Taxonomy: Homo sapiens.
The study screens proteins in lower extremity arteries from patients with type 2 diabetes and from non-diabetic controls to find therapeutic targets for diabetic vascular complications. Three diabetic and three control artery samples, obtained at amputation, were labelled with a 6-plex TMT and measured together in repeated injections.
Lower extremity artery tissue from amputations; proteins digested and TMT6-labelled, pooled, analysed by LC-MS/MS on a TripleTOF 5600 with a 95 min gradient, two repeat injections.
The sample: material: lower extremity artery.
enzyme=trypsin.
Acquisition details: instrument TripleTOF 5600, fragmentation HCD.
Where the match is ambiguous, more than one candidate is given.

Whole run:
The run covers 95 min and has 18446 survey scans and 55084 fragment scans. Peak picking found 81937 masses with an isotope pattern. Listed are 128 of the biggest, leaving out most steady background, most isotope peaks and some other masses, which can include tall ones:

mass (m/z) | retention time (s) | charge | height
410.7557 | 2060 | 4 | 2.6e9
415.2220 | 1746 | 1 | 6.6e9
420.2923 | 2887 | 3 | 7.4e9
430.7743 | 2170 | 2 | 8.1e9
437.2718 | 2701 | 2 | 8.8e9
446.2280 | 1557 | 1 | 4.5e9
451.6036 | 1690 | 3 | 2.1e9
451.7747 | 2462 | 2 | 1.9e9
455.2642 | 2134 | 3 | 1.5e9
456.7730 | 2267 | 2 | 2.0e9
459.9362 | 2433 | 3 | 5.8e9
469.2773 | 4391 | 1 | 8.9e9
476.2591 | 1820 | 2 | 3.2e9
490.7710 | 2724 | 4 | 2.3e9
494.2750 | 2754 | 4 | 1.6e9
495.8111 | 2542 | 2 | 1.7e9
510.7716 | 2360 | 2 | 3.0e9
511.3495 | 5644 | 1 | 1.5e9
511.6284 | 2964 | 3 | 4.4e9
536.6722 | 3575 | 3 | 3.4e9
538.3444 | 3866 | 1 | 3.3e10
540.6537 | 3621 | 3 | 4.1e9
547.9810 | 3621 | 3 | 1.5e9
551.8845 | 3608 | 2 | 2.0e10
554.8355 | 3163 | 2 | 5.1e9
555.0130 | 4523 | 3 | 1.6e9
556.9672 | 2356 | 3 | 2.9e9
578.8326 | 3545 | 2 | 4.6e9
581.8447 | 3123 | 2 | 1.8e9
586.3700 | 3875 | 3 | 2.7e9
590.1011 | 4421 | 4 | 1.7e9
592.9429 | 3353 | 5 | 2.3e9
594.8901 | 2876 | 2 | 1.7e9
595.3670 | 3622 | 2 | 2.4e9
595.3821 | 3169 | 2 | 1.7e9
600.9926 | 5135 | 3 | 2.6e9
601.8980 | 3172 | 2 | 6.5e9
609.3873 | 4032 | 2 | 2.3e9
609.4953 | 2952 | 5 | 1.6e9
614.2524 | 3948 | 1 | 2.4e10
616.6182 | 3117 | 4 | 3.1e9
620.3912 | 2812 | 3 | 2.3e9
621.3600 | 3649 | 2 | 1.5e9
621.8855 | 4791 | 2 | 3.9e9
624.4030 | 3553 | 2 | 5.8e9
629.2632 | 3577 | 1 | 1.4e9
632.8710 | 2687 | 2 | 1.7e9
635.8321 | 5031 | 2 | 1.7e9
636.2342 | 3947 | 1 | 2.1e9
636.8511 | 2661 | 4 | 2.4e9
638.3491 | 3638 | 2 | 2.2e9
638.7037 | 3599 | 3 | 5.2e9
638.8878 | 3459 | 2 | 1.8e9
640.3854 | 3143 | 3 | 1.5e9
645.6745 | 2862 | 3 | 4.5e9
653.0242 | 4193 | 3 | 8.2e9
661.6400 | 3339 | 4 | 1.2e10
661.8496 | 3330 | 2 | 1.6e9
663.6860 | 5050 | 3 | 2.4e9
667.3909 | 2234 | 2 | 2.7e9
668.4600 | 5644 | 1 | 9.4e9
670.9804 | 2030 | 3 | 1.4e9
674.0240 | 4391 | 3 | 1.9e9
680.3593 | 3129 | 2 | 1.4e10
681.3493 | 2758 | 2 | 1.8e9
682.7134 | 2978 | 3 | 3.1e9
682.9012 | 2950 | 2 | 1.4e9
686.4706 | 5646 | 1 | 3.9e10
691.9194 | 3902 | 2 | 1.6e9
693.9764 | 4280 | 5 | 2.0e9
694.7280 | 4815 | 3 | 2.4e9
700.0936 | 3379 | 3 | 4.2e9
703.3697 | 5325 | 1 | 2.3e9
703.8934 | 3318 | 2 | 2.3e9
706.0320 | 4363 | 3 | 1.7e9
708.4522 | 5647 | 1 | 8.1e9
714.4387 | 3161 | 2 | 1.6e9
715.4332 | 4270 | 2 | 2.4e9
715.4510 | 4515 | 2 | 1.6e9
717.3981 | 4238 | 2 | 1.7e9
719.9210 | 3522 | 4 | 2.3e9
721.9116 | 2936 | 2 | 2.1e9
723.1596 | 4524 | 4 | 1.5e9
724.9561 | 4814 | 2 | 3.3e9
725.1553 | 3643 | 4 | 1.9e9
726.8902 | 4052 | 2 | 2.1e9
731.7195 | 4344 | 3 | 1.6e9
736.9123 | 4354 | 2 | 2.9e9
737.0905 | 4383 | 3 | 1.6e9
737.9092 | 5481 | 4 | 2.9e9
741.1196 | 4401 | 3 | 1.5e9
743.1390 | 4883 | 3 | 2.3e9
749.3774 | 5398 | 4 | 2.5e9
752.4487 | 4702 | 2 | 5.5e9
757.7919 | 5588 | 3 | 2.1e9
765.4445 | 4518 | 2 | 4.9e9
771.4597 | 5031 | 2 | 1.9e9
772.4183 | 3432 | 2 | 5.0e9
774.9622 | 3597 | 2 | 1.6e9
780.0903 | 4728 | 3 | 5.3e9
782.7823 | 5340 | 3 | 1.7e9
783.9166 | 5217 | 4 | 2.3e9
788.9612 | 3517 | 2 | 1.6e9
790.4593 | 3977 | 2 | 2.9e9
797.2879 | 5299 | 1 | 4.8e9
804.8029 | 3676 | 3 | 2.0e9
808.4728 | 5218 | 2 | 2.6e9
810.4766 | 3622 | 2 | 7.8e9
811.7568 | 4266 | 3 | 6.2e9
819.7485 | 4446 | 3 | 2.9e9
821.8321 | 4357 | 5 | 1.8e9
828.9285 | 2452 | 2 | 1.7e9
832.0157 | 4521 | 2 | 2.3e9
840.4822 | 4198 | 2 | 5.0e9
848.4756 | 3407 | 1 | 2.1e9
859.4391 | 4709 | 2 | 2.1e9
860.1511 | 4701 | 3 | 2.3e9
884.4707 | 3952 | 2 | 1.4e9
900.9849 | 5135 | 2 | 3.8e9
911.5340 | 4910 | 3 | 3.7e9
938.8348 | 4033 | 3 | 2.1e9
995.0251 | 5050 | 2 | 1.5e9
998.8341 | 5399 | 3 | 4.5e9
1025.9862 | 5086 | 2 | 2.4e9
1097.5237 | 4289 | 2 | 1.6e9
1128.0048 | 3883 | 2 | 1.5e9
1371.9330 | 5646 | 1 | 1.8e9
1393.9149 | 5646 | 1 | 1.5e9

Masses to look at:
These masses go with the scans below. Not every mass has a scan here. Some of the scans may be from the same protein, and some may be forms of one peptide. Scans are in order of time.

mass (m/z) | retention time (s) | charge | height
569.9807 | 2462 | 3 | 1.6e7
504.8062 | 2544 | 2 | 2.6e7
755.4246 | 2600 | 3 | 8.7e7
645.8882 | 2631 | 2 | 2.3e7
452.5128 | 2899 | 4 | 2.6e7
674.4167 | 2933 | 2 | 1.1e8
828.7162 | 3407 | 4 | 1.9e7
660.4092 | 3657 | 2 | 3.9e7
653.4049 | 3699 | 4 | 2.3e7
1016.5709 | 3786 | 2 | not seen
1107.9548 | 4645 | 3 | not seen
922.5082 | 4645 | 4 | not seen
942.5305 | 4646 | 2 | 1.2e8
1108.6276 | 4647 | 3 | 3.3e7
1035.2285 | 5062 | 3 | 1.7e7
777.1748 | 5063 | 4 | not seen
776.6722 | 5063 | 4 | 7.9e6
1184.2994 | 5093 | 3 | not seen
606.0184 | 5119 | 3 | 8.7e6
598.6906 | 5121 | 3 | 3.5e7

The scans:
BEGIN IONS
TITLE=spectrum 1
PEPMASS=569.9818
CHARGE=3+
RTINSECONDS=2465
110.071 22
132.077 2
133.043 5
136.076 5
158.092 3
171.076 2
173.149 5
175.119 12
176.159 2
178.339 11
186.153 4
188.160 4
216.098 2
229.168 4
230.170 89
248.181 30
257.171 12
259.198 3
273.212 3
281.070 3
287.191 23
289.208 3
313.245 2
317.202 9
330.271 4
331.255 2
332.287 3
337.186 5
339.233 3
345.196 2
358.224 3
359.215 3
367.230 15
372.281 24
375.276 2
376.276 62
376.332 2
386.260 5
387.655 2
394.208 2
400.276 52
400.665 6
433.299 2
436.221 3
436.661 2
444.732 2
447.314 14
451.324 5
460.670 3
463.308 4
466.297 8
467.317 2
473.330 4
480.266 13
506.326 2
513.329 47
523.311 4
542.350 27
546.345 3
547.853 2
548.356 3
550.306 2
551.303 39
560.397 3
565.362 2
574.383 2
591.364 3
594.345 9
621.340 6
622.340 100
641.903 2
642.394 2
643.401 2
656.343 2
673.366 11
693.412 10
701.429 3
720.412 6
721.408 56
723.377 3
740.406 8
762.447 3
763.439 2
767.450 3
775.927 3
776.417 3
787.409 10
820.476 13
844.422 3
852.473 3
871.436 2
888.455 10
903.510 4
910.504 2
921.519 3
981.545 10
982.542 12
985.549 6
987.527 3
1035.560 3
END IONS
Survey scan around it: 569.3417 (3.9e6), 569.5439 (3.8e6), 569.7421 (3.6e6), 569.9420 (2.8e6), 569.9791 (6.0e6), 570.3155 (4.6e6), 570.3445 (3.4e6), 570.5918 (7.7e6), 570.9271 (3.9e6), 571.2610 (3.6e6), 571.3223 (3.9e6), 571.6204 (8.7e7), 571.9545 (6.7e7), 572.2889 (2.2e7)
Leading candidate: (+229.16)-SYAAVVTNC(+57.02)HK(+229.16)
Confidence: very high, 99%
Fragment ions: [(110.071, "imm(H)"), (133.043, "imm(C(cam))"), (136.076, "imm(Y)"), (216.098, "int(TN)"), (230.170, "whole tag"), (257.171, "y2(2+)"), (289.208, "a1"), (317.202, "b1"), (337.186, "y3(2+)"), (376.276, "y1"), (394.208, "y4(2+)"), (436.221, "y5-NH3(2+)"), (444.732, "y5(2+)"), (480.266, "b2"), (523.311, "a3"), (551.303, "b3"), (594.345, "a4"), (622.340, "b4"), (656.343, "y3-NH3"), (673.366, "y3"), (693.412, "a5"), (721.408, "b5"), (787.409, "y4"), (820.476, "b6"), (871.436, "y5-NH3"), (888.455, "y5"), (903.510, "b7-H2O"), (921.519, "b7"), (987.527, "y6"), (1035.560, "b8")]

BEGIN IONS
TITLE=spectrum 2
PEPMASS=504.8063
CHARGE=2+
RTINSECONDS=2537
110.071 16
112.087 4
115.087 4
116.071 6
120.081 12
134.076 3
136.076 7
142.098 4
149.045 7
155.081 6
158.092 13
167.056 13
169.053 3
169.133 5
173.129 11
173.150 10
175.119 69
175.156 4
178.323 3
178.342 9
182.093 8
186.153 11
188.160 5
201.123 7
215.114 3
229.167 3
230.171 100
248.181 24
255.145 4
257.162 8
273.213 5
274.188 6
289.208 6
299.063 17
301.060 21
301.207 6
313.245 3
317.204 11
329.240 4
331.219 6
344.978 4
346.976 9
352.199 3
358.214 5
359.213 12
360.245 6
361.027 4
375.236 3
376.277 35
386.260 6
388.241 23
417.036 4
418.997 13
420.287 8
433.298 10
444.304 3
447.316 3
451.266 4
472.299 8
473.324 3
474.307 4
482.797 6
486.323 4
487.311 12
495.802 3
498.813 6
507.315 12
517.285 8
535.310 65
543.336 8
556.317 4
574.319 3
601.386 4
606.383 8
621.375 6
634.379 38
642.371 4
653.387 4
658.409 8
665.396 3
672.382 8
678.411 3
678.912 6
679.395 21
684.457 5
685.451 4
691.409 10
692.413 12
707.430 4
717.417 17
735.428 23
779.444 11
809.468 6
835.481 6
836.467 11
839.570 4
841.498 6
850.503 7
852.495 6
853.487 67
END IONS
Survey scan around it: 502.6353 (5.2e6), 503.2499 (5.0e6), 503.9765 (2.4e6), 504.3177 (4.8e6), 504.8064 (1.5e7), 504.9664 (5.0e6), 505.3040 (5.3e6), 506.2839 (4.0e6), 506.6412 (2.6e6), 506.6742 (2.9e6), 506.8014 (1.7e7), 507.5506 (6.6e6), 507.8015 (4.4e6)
Leading candidate: (+229.16)-SAFVTVR
Confidence: very high, 99%
Fragment ions: [(112.087, "imm(R-NH3)"), (120.081, "imm(F)"), (158.092, "y1-NH3"), (175.119, "y1"), (230.171, "whole tag"), (257.162, "y2-NH3"), (274.188, "y2"), (289.208, "a1"), (317.204, "b1"), (358.214, "y3-NH3"), (360.245, "a2"), (375.236, "y3"), (388.241, "b2"), (474.307, "y4"), (495.802, "precursor-H2O(2+)"), (507.315, "a3"), (535.310, "b3"), (606.383, "a4"), (621.375, "y5"), (634.379, "b4"), (692.413, "y6"), (707.430, "a5"), (717.417, "b5-H2O"), (735.428, "b5")]

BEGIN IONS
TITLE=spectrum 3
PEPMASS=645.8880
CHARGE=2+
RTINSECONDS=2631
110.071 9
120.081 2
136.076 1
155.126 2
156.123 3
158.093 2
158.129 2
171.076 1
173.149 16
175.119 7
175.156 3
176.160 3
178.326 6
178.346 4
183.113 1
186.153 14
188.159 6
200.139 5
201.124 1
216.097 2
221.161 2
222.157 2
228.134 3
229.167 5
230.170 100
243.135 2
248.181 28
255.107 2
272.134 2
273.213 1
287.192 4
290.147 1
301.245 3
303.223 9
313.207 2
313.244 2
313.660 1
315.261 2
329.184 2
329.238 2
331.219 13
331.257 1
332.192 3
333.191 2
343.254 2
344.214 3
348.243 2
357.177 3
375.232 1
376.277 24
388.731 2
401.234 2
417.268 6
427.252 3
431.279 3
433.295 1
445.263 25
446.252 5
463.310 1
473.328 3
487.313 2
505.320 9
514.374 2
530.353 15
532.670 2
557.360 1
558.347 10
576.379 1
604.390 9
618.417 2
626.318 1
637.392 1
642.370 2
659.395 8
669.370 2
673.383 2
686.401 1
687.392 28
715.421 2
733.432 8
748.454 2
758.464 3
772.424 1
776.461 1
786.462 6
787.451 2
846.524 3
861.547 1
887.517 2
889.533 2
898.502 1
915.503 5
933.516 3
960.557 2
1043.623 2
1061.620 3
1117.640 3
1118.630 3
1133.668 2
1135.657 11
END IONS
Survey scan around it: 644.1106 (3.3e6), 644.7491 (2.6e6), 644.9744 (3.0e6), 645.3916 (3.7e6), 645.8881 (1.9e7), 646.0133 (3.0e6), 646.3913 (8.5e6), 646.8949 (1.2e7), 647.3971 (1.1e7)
Leading candidate: (+229.16)-TNIEVEK(+229.16)
Confidence: very high, 99%
Fragment ions: [(230.170, "whole tag"), (303.223, "a1"), (331.219, "b1"), (357.177, "int(NIE)"), (376.277, "y1"), (417.268, "a2"), (427.252, "b2-H2O"), (445.263, "b2"), (487.313, "y2-H2O"), (505.320, "y2"), (530.353, "a3"), (558.347, "b3"), (604.390, "y3"), (659.395, "a4"), (687.392, "b4"), (715.421, "y4-H2O"), (733.432, "y4"), (758.464, "a5"), (786.462, "b5"), (846.524, "y5"), (915.503, "b6"), (960.557, "y6")]

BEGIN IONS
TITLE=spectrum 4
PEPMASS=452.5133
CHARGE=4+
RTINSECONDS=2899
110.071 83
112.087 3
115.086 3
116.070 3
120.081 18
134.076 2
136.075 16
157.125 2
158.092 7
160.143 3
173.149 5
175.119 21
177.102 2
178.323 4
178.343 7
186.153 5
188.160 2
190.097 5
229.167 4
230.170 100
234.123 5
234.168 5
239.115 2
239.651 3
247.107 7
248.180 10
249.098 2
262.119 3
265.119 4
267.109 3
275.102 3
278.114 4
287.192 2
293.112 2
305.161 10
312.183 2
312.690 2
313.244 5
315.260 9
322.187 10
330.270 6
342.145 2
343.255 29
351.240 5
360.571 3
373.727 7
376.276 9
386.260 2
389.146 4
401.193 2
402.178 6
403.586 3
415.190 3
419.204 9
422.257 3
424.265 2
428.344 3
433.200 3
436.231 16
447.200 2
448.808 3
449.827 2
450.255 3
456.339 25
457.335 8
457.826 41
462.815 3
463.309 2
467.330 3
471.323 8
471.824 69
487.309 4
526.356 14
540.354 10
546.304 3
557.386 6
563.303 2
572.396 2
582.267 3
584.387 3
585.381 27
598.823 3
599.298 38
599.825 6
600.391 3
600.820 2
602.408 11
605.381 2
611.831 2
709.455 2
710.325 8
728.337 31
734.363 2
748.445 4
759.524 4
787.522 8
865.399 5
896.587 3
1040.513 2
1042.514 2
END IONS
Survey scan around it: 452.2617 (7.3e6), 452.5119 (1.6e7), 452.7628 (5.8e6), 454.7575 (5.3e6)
Leading candidate: (+229.16)-LLEK(+229.16)HEYNFR
Confidence: very high, 99%
Fragment ions: [(110.071, "imm(H)"), (112.087, "imm(R-NH3)"), (120.081, "imm(F)"), (136.075, "imm(Y)"), (158.092, "y1-NH3"), (175.119, "y1"), (230.170, "whole tag"), (234.123, "int(NF-CO)"), (239.115, "int(HE-CO)"), (249.098, "int(HE-H2O)"), (262.119, "int(NF)"), (265.119, "int(EY-CO)"), (267.109, "int(HE)"), (275.102, "int(EY-H2O)"), (278.114, "int(YN)"), (293.112, "int(EY)"), (305.161, "y2-NH3"), (315.260, "a1"), (322.187, "y2"), (343.255, "b1"), (360.571, "b5(3+)"), (403.586, "b6(3+)"), (419.204, "y3-NH3"), (428.344, "a2"), (433.200, "y6(2+)"), (436.231, "y3"), (456.339, "b2"), (462.815, "b4-H2O(2+)"), (463.309, "b4-NH3(2+)"), (471.824, "b4(2+)"), (487.309, "int(EK(+229.16))"), (540.354, "b5(2+)"), (557.386, "a3"), (582.267, "y4-NH3"), (585.381, "b3"), (599.298, "y4"), (600.391, "int(LEK(+229.16))"), (611.831, "y7(2+)"), (710.325, "y5-H2O"), (728.337, "y5"), (865.399, "y6")]

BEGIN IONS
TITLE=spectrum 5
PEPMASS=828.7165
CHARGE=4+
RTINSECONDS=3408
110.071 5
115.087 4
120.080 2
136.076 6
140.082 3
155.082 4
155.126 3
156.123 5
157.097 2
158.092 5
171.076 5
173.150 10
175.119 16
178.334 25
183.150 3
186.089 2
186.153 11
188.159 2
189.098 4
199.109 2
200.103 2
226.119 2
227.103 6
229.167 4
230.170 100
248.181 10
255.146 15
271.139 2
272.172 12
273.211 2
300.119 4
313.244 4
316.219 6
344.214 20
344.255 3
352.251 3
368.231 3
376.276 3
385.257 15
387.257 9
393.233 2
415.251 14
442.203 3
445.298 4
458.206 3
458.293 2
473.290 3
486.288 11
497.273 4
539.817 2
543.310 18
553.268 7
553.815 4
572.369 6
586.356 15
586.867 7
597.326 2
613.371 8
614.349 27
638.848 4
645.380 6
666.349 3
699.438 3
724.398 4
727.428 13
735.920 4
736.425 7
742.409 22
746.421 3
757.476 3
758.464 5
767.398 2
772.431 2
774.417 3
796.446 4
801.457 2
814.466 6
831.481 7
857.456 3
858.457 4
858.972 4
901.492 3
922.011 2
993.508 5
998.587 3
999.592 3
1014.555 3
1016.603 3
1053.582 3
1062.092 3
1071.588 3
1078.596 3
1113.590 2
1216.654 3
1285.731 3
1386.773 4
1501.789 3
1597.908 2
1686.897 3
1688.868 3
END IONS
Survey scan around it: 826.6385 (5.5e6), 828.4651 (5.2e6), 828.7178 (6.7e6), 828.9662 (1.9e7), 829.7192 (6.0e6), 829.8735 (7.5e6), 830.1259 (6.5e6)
Leading candidate: (+229.16)-NAAGAISK(+229.16)PSDSTGPITAK(+229.16)DEVELPR
Confidence: very high, 99%
Fragment ions: [(155.082, "int(GP)"), (158.092, "y1-NH3"), (175.119, "y1"), (200.103, "int(AAG)"), (230.170, "whole tag"), (255.146, "y2-NH3"), (271.139, "int(AAGA)"), (272.172, "y2"), (300.119, "int(PSD)"), (316.219, "a1"), (344.214, "b1"), (368.231, "y3-NH3"), (385.257, "y3"), (387.257, "a2"), (415.251, "b2"), (445.298, "int(SK(+229.16))"), (458.293, "a3"), (473.290, "int(K(+229.16)D)"), (486.288, "b3"), (497.273, "y4-NH3"), (543.310, "b4"), (597.326, "b5-NH3"), (613.371, "y5"), (614.349, "b5"), (645.380, "int(TAK(+229.16)D)"), (699.438, "a6"), (724.398, "y6-H2O"), (727.428, "b6"), (735.920, "b11(2+)"), (736.425, "b11(2+) iso1"), (742.409, "y6"), (796.446, "b7-H2O"), (814.466, "b7"), (1285.731, "y9"), (1386.773, "y10")]

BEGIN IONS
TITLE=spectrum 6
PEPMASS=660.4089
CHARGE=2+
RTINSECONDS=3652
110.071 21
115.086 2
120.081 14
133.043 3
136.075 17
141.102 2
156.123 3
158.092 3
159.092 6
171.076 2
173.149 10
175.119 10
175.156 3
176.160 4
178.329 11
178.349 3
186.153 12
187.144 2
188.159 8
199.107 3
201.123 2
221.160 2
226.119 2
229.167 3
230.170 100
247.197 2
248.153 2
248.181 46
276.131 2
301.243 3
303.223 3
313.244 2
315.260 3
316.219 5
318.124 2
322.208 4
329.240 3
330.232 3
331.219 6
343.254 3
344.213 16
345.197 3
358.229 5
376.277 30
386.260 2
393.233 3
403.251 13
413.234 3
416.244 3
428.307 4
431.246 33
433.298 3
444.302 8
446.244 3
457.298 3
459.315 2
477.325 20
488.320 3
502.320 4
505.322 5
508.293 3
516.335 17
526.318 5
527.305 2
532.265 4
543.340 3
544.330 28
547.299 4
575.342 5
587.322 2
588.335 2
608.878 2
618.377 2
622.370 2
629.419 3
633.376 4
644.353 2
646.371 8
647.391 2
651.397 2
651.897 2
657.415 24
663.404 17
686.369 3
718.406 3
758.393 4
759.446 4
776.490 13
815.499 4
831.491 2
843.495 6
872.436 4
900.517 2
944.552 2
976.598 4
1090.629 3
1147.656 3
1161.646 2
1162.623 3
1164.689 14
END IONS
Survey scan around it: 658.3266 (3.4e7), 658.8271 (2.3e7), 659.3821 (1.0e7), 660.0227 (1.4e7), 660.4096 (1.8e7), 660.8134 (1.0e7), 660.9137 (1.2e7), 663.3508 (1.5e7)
Leading candidate: (+229.16)-NSILWTK(+229.16)
Confidence: very high, 99%
Fragment ions: [(159.092, "imm(W)"), (230.170, "whole tag"), (316.219, "a1"), (344.213, "b1"), (376.277, "y1"), (403.251, "a2"), (413.234, "b2-H2O"), (431.246, "b2"), (459.315, "y2-H2O"), (477.325, "y2"), (516.335, "a3"), (526.318, "b3-H2O"), (527.305, "b3-NH3"), (544.330, "b3"), (629.419, "a4"), (646.371, "y3-NH3"), (651.897, "precursor-NH3(2+)"), (657.415, "b4"), (663.404, "y3"), (776.490, "y4"), (815.499, "a5"), (843.495, "b5"), (976.598, "y6")]

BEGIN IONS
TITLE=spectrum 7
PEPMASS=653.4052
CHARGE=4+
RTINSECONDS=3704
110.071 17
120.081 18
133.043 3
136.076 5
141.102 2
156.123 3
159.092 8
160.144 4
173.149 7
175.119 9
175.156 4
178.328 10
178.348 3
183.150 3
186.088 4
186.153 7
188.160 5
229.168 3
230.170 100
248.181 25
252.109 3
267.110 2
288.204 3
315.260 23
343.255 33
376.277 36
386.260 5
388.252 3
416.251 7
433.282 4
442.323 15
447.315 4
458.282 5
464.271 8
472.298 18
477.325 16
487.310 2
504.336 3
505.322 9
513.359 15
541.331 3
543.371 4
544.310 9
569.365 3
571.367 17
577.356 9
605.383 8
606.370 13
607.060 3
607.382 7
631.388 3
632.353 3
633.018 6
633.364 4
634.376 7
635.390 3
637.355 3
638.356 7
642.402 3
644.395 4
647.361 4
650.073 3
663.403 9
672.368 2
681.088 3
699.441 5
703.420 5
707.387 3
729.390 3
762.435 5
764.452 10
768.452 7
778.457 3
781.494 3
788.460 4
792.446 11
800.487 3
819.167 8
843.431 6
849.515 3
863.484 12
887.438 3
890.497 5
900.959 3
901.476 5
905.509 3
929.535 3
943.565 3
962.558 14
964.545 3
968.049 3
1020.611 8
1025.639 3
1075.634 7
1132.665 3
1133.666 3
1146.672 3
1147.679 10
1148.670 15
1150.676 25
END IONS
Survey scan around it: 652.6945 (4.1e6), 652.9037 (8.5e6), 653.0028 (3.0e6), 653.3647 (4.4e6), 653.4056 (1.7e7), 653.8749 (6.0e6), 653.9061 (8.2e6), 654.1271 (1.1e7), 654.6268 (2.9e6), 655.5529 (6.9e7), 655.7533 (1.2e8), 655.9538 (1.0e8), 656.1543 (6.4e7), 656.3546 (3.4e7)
Leading candidate: (+229.16)-IEVPISGRPK(+229.16)PTITWTK(+229.16)
Confidence: very high, 99%
Fragment ions: [(159.092, "imm(W)"), (230.170, "whole tag"), (315.260, "a1"), (343.255, "b1"), (376.277, "y1"), (472.298, "b2"), (477.325, "y2"), (541.331, "b8(2+)"), (543.371, "a3"), (571.367, "b3"), (650.073, "b14(3+)"), (663.403, "y3"), (764.452, "y4"), (1075.634, "y7")]
Likely co-fragmented peptide: (+229.16)-WQQGNVFSC(+57.02)SVMHEALHNHYTQK(+229.16), charge 5, m/z 652.73; its peaks: y2 504.336, b2 544.310, y3 605.383, b3 672.368, b4 729.390, y4 768.452, b5 843.431, y5 905.509

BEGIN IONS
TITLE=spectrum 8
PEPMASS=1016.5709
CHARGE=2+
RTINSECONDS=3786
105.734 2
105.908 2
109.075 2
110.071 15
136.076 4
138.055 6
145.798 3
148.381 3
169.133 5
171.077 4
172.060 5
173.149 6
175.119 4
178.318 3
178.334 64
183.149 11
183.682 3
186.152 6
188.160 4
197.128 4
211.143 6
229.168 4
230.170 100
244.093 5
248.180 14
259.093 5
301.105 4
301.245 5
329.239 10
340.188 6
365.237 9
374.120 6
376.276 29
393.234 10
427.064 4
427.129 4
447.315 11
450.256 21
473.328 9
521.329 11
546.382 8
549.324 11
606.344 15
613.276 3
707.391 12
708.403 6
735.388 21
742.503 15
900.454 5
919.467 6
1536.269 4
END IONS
Leading candidate: (+229.16)-YGVGEPLESEPVVAK(+229.16)
Confidence: very high, 99%
Fragment ions: [(136.076, "imm(Y)"), (230.170, "whole tag"), (340.188, "int(EPL)"), (365.237, "a1"), (376.276, "y1"), (393.234, "b1"), (447.315, "y2"), (450.256, "b2"), (521.329, "a3"), (546.382, "y3"), (549.324, "b3"), (606.344, "b4"), (707.391, "a5"), (735.388, "b5"), (742.503, "y5")]

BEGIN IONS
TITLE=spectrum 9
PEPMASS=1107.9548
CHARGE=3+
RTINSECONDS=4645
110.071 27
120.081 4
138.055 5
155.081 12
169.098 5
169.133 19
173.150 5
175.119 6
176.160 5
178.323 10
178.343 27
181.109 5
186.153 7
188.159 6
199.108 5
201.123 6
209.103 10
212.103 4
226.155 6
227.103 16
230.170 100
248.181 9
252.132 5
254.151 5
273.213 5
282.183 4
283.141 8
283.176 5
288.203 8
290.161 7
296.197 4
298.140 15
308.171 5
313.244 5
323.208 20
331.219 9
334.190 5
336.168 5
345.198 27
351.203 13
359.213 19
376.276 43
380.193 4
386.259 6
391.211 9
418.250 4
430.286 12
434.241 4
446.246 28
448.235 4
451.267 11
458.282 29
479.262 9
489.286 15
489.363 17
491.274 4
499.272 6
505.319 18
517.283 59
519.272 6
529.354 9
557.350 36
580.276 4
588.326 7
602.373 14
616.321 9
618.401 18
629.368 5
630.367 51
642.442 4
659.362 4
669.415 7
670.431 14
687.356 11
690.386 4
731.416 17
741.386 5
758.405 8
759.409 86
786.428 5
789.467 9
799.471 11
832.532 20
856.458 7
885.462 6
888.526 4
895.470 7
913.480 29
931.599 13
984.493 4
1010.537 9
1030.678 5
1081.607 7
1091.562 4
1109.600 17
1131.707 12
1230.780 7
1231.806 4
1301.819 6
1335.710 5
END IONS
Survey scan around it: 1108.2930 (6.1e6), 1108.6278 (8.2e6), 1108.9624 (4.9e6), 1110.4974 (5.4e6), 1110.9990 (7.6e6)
Leading candidate: (+229.16)-DLVIEPDVK(+229.16)PAFSSYSVQVGQDLK(+229.16)
Confidence: high, 90%
Fragment ions: [(120.081, "imm(F)"), (230.170, "whole tag"), (345.198, "b1"), (376.276, "y1"), (430.286, "a2"), (458.282, "b2"), (489.363, "y2"), (529.354, "a3"), (557.350, "b3"), (642.442, "a4"), (670.431, "b4"), (789.467, "y5"), (799.471, "b5")]

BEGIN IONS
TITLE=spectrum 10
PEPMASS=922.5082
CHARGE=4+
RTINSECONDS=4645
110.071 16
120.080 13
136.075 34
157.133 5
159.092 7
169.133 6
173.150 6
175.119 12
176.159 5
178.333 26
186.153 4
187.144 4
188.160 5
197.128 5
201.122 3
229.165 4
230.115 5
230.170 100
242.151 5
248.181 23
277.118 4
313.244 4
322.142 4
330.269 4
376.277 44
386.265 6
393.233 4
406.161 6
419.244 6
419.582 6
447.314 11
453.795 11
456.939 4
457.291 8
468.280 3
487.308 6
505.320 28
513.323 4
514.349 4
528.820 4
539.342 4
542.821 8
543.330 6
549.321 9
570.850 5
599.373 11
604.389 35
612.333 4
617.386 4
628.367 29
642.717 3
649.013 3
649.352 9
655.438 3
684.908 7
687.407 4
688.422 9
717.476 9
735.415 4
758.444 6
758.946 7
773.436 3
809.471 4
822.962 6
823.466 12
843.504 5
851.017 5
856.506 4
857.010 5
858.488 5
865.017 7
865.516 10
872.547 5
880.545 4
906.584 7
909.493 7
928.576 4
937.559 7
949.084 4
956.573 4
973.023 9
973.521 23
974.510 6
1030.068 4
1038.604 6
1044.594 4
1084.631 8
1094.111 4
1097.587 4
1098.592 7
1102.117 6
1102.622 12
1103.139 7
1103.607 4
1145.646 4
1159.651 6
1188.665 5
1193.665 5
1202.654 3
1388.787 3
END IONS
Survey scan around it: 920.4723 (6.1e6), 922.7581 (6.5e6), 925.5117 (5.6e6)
Leading candidate: (+229.16)-RNEITLQWTK(+229.16)PVYDGGSMITGYIVEK(+229.16) via the M+1 peak
Confidence: high, 90%
Fragment ions: [(136.075, "imm(Y)"), (159.092, "imm(W)"), (230.170, "whole tag"), (242.151, "b2-NH3(2+)"), (322.142, "int(TGY)"), (376.277, "y1"), (386.265, "b1"), (487.308, "y2-H2O"), (505.320, "y2"), (542.821, "b7(2+)"), (604.389, "y3"), (612.333, "b3-NH3"), (655.438, "int(TK(+229.16)PV)"), (717.476, "y4"), (843.504, "b5"), (856.506, "b10-NH3(2+)"), (857.010, "b10-NH3(2+) iso1"), (865.017, "b10(2+)"), (865.516, "b10(2+) iso1"), (880.545, "y5"), (928.576, "a6"), (937.559, "y6"), (956.573, "b6"), (1038.604, "y7"), (1044.594, "b13(2+)"), (1084.631, "b7"), (1102.117, "b14(2+)"), (1102.622, "b14(2+) iso1"), (1193.665, "b17-H2O(2+)"), (1202.654, "b17(2+)")]

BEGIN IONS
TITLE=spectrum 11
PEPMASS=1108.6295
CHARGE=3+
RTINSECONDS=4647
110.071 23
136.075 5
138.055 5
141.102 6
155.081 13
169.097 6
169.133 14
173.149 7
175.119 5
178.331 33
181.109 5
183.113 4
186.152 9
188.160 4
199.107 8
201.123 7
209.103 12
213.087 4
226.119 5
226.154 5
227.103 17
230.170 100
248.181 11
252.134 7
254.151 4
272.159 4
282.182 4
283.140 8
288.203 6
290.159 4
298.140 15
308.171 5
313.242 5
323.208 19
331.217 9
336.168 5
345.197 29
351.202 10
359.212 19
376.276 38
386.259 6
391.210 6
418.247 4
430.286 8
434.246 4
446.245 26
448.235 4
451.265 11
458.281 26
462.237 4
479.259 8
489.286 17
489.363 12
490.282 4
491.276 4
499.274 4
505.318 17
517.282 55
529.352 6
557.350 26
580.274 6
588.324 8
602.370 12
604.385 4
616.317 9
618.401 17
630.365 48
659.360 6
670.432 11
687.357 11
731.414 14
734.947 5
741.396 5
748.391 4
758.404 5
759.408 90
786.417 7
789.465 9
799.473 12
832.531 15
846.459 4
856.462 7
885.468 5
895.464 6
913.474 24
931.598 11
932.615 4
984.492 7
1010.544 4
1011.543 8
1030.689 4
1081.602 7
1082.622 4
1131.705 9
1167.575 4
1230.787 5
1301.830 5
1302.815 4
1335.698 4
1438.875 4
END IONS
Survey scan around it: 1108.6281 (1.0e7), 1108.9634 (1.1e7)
Leading candidate: (+229.16)-DLVIEPDVK(+229.16)PAFSSYSVQVGQDLK(+229.16) via the M+2 peak
Confidence: high, 90%
Fragment ions: [(136.075, "imm(Y)"), (230.170, "whole tag"), (345.197, "b1"), (376.276, "y1"), (430.286, "a2"), (458.281, "b2"), (489.363, "y2"), (529.352, "a3"), (557.350, "b3"), (604.385, "y3"), (670.432, "b4"), (789.465, "y5"), (799.473, "b5")]

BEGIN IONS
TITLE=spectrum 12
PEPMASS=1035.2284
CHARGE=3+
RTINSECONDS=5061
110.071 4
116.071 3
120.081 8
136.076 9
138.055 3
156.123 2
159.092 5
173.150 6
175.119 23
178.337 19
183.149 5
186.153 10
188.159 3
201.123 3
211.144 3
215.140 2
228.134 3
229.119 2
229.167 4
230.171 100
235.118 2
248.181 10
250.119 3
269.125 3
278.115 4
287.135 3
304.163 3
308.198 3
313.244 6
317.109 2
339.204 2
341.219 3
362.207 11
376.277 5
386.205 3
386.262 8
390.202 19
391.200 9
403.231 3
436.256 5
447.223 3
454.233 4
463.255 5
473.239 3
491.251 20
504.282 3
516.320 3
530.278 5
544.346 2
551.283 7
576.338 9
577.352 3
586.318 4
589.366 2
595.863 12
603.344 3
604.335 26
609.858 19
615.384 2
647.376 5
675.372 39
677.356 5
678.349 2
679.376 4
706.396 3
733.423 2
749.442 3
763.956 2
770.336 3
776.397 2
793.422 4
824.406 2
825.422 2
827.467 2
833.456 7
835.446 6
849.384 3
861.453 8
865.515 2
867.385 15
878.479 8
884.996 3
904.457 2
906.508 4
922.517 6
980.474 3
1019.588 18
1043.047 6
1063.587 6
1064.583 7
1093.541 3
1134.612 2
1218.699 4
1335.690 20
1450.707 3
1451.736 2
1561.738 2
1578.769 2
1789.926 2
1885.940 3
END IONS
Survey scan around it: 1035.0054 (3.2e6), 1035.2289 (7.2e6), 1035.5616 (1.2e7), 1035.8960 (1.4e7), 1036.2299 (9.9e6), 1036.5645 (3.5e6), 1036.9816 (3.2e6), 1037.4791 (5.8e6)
Leading candidate: (+229.16)-C(+57.02)TLAWK(+229.16)PPLQDGGSDIINYIVER
Confidence: very high, 99%
Fragment ions: [(136.076, "imm(Y)"), (159.092, "imm(W)"), (175.119, "y1"), (183.149, "int(PL-CO)"), (201.123, "int(DI-CO)"), (211.144, "int(PL)"), (215.140, "int(TL)"), (228.134, "int(IN)"), (229.119, "int(DI)"), (230.171, "whole tag"), (250.119, "int(NY-CO)"), (278.115, "int(NY)"), (287.135, "y2-NH3"), (304.163, "y2"), (308.198, "int(PPL)"), (317.109, "int(DGGS)"), (339.204, "int(PLQ)"), (341.219, "int(IIN)"), (362.207, "a1"), (386.205, "y3-NH3"), (390.202, "b1"), (391.200, "int(INY)"), (403.231, "y3"), (436.256, "int(PPLQ)"), (454.233, "int(PLQD)"), (463.255, "a2"), (473.239, "b2-H2O"), (491.251, "b2"), (504.282, "int(IINY)"), (516.320, "y4"), (544.346, "int(WK(+229.16))"), (551.283, "int(PPLQD)"), (576.338, "a3"), (586.318, "b3-H2O"), (604.335, "b3"), (609.858, "b6(2+)"), (615.384, "int(AWK(+229.16))"), (647.376, "a4"), (675.372, "b4"), (679.376, "y5"), (776.397, "y6-NH3"), (793.422, "y6"), (827.467, "b10(2+)"), (833.456, "a5"), (861.453, "b5"), (884.996, "b11(2+)"), (906.508, "y7"), (1019.588, "y8"), (1043.047, "b15(2+)"), (1134.612, "y9"), (1218.699, "b6"), (1335.690, "y12"), (1450.707, "y13"), (1561.738, "y14-NH3"), (1578.769, "y14"), (1885.940, "y17")]

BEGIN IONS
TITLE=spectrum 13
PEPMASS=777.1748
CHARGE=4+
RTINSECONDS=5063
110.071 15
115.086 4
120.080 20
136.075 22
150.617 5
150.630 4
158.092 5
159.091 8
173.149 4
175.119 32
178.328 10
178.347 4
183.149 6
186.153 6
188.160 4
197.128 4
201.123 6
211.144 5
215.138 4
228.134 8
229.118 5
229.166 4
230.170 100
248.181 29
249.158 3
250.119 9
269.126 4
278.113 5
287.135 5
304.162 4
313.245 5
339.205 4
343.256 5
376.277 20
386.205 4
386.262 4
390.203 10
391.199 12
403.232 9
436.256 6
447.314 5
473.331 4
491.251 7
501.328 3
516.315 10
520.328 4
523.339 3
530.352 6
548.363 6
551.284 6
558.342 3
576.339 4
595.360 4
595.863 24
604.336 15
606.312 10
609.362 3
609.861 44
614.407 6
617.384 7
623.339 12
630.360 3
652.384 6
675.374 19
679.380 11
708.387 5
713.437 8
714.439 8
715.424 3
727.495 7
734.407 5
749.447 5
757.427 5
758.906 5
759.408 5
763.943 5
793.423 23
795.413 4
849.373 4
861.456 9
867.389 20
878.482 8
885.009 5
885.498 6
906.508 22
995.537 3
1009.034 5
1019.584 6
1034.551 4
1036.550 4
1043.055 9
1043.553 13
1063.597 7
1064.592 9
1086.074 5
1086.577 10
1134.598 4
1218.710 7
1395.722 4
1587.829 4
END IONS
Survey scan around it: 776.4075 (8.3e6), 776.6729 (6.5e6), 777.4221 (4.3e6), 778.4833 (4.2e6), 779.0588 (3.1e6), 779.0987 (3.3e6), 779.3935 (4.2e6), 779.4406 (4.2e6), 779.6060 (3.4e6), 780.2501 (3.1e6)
Leading candidate: (+229.16)-C(+57.02)TLAWK(+229.16)PPLQDGGSDIINYIVER via the M+2 peak
Confidence: very high, 99%
Fragment ions: [(136.075, "imm(Y)"), (158.092, "y1-NH3"), (159.091, "imm(W)"), (175.119, "y1"), (230.170, "whole tag"), (287.135, "y2-NH3"), (304.162, "y2"), (339.205, "int(PLQ)"), (386.205, "y3-NH3"), (390.203, "b1"), (391.199, "int(INY)"), (403.232, "y3"), (436.256, "int(PPLQ)"), (491.251, "b2"), (516.315, "y4"), (551.284, "int(PPLQD)"), (576.339, "a3"), (604.336, "b3"), (609.861, "b6(2+)"), (675.374, "b4"), (679.380, "y5"), (793.423, "y6"), (861.456, "b5"), (906.508, "y7"), (1019.584, "y8"), (1043.055, "b15(2+)"), (1043.553, "b15(2+) iso1"), (1218.710, "b6")]

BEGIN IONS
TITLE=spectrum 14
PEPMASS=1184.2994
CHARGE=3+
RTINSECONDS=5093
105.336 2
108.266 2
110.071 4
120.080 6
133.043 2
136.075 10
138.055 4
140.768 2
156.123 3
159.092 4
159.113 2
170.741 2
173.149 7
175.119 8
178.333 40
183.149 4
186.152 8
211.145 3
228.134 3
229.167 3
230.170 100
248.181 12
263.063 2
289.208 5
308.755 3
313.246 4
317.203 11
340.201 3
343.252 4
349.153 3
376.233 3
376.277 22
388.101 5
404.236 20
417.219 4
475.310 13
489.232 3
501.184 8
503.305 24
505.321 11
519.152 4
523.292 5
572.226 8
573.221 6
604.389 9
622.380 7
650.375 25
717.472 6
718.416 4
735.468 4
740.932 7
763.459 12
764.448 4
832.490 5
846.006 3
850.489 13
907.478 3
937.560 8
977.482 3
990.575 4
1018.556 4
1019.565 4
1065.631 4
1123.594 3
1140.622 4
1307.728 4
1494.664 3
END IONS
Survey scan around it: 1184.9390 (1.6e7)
Leading candidate: (+229.16)-SSVFLSWSK(+229.16)PIYDGGC(+57.02)EIQGYIVEK(+229.16) via the M+1 peak
Confidence: very high, 98%
Fragment ions: [(120.080, "imm(F)"), (133.043, "imm(C(cam))"), (136.075, "imm(Y)"), (159.092, "imm(W)"), (183.149, "int(PI-CO)"), (211.145, "int(PI)"), (230.170, "whole tag"), (289.208, "a1"), (317.203, "b1"), (349.153, "int(QGY)"), (376.277, "y1"), (404.236, "b2"), (475.310, "a3"), (503.305, "b3"), (505.321, "y2"), (604.389, "y3"), (622.380, "a4"), (650.375, "b4"), (717.472, "y4"), (718.416, "int(SWSK(+229.16))"), (735.468, "a5"), (740.932, "b9(2+)"), (763.459, "b5"), (846.006, "b11(2+)"), (850.489, "b6"), (937.560, "y6"), (1018.556, "b7-H2O"), (1019.565, "b7-H2O iso1"), (1123.594, "b8")]

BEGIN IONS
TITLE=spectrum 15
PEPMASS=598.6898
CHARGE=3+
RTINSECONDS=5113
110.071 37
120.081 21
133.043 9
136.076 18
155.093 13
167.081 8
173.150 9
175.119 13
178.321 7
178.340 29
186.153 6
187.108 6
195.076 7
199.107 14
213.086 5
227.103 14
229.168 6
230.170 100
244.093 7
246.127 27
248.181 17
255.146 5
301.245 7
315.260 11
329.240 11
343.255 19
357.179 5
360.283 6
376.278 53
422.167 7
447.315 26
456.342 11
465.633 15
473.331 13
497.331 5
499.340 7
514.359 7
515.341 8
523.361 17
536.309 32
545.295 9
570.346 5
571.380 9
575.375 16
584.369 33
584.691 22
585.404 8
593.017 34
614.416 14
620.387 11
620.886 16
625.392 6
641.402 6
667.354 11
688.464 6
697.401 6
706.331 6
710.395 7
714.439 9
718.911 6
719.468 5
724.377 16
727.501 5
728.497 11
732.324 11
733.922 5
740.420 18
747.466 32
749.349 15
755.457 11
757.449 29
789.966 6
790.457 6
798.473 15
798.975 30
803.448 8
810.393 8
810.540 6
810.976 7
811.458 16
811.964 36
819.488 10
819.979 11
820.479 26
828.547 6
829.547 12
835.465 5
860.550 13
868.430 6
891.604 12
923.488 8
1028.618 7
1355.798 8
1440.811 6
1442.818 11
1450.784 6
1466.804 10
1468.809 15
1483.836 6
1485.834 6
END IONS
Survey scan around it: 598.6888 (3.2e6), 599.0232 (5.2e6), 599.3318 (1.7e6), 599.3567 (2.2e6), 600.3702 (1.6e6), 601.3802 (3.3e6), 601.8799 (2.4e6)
Leading candidate: (+229.16)-IIQYIVEMQAK(+229.16)
Confidence: very high, 99%
Fragment ions: [(136.076, "imm(Y)"), (230.170, "whole tag"), (315.260, "a1"), (343.255, "b1"), (376.278, "y1"), (447.315, "y2"), (456.342, "b2"), (575.375, "y3"), (593.017, "precursor-NH3(3+)"), (719.468, "a4"), (747.466, "b4"), (835.465, "y5"), (860.550, "b5")]

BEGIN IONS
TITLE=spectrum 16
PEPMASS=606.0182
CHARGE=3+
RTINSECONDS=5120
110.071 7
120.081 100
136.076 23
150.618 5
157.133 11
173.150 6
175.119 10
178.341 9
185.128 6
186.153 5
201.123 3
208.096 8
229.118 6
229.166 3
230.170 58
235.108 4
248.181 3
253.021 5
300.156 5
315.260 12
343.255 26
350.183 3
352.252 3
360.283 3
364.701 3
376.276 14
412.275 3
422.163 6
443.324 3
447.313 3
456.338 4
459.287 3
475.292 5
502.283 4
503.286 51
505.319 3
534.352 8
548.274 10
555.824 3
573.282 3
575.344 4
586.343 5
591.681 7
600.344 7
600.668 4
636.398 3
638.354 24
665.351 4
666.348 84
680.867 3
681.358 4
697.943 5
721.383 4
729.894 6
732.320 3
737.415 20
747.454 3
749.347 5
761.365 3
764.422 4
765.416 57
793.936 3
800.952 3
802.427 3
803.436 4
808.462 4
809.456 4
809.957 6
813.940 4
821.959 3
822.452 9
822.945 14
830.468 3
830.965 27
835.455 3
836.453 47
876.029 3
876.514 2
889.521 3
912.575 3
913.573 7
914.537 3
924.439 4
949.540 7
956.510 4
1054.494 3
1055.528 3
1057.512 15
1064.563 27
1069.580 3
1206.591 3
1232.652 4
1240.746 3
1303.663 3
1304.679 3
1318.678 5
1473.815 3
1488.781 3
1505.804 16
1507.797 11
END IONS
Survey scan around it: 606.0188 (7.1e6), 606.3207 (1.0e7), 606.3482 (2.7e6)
Leading candidate: (+229.16)-IIQYIVEMQAK(+229.16) with a sodium ion in place of a proton (+21.982 Da); the site is not settled
Confidence: very low, 25%
Fragment ions: [(136.076, "imm(Y)"), (230.170, "whole tag"), (315.260, "a1"), (343.255, "b1"), (376.276, "y1"), (447.313, "y2"), (456.338, "b2"), (600.344, "precursor-NH3(3+)"), (680.867, "y9(2+)"), (737.415, "y10(2+)"), (747.454, "b4"), (956.510, "y6"), (1069.580, "y7"), (1232.652, "y8"), (1473.815, "y10")]

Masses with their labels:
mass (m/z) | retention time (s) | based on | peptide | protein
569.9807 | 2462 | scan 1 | (+229.16)-SYAAVVTNC(+57.02)HK(+229.16) | TTN
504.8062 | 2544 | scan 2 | (+229.16)-SAFVTVR | TTN
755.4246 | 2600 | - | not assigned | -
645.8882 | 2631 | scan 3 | (+229.16)-TNIEVEK(+229.16) | TTN
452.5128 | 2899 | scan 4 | (+229.16)-LLEK(+229.16)HEYNFR | TTN
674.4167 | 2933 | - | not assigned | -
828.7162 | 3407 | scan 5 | (+229.16)-NAAGAISK(+229.16)PSDSTGPITAK(+229.16)DEVELPR | TTN
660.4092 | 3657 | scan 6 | (+229.16)-NSILWTK(+229.16) | TTN
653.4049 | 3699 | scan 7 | (+229.16)-IEVPISGRPK(+229.16)PTITWTK(+229.16) | TTN
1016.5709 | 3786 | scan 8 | (+229.16)-YGVGEPLESEPVVAK(+229.16) | TTN
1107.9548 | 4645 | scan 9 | (+229.16)-DLVIEPDVK(+229.16)PAFSSYSVQVGQDLK(+229.16) | TTN
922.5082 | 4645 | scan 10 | (+229.16)-RNEITLQWTK(+229.16)PVYDGGSMITGYIVEK(+229.16) via the M+1 peak | TTN
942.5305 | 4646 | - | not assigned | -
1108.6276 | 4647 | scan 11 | (+229.16)-DLVIEPDVK(+229.16)PAFSSYSVQVGQDLK(+229.16) via the M+2 peak | TTN
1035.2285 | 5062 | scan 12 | (+229.16)-C(+57.02)TLAWK(+229.16)PPLQDGGSDIINYIVER | TTN
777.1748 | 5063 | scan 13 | (+229.16)-C(+57.02)TLAWK(+229.16)PPLQDGGSDIINYIVER via the M+2 peak | TTN
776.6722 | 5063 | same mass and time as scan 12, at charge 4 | (+229.16)-C(+57.02)TLAWK(+229.16)PPLQDGGSDIINYIVER | TTN
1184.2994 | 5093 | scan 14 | (+229.16)-SSVFLSWSK(+229.16)PIYDGGC(+57.02)EIQGYIVEK(+229.16) via the M+1 peak | TTN
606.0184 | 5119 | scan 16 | (+229.16)-IIQYIVEMQAK(+229.16) with a sodium ion in place of a proton (+21.982 Da) (unlocalised) (only a guess) | TTN, if the peptide is right
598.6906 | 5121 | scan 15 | (+229.16)-IIQYIVEMQAK(+229.16) | TTN

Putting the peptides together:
- Scans 1, 2, 3, 4, 5, 6, 7, 8, 9, 10, 11, 12, 13, 14 and 15: 13 peptides of Titin (TTN, Q8WZ42). These scans cover residues 23581-23603, 23644-23658, 23779-23803, 23823-23839, 23950-23956, 24006-24016, 24089-24099, 24152-24192, 24392-24398, 24461-24486 and 24526-24551 of its 34350 residues. Scan 16 may belong here too.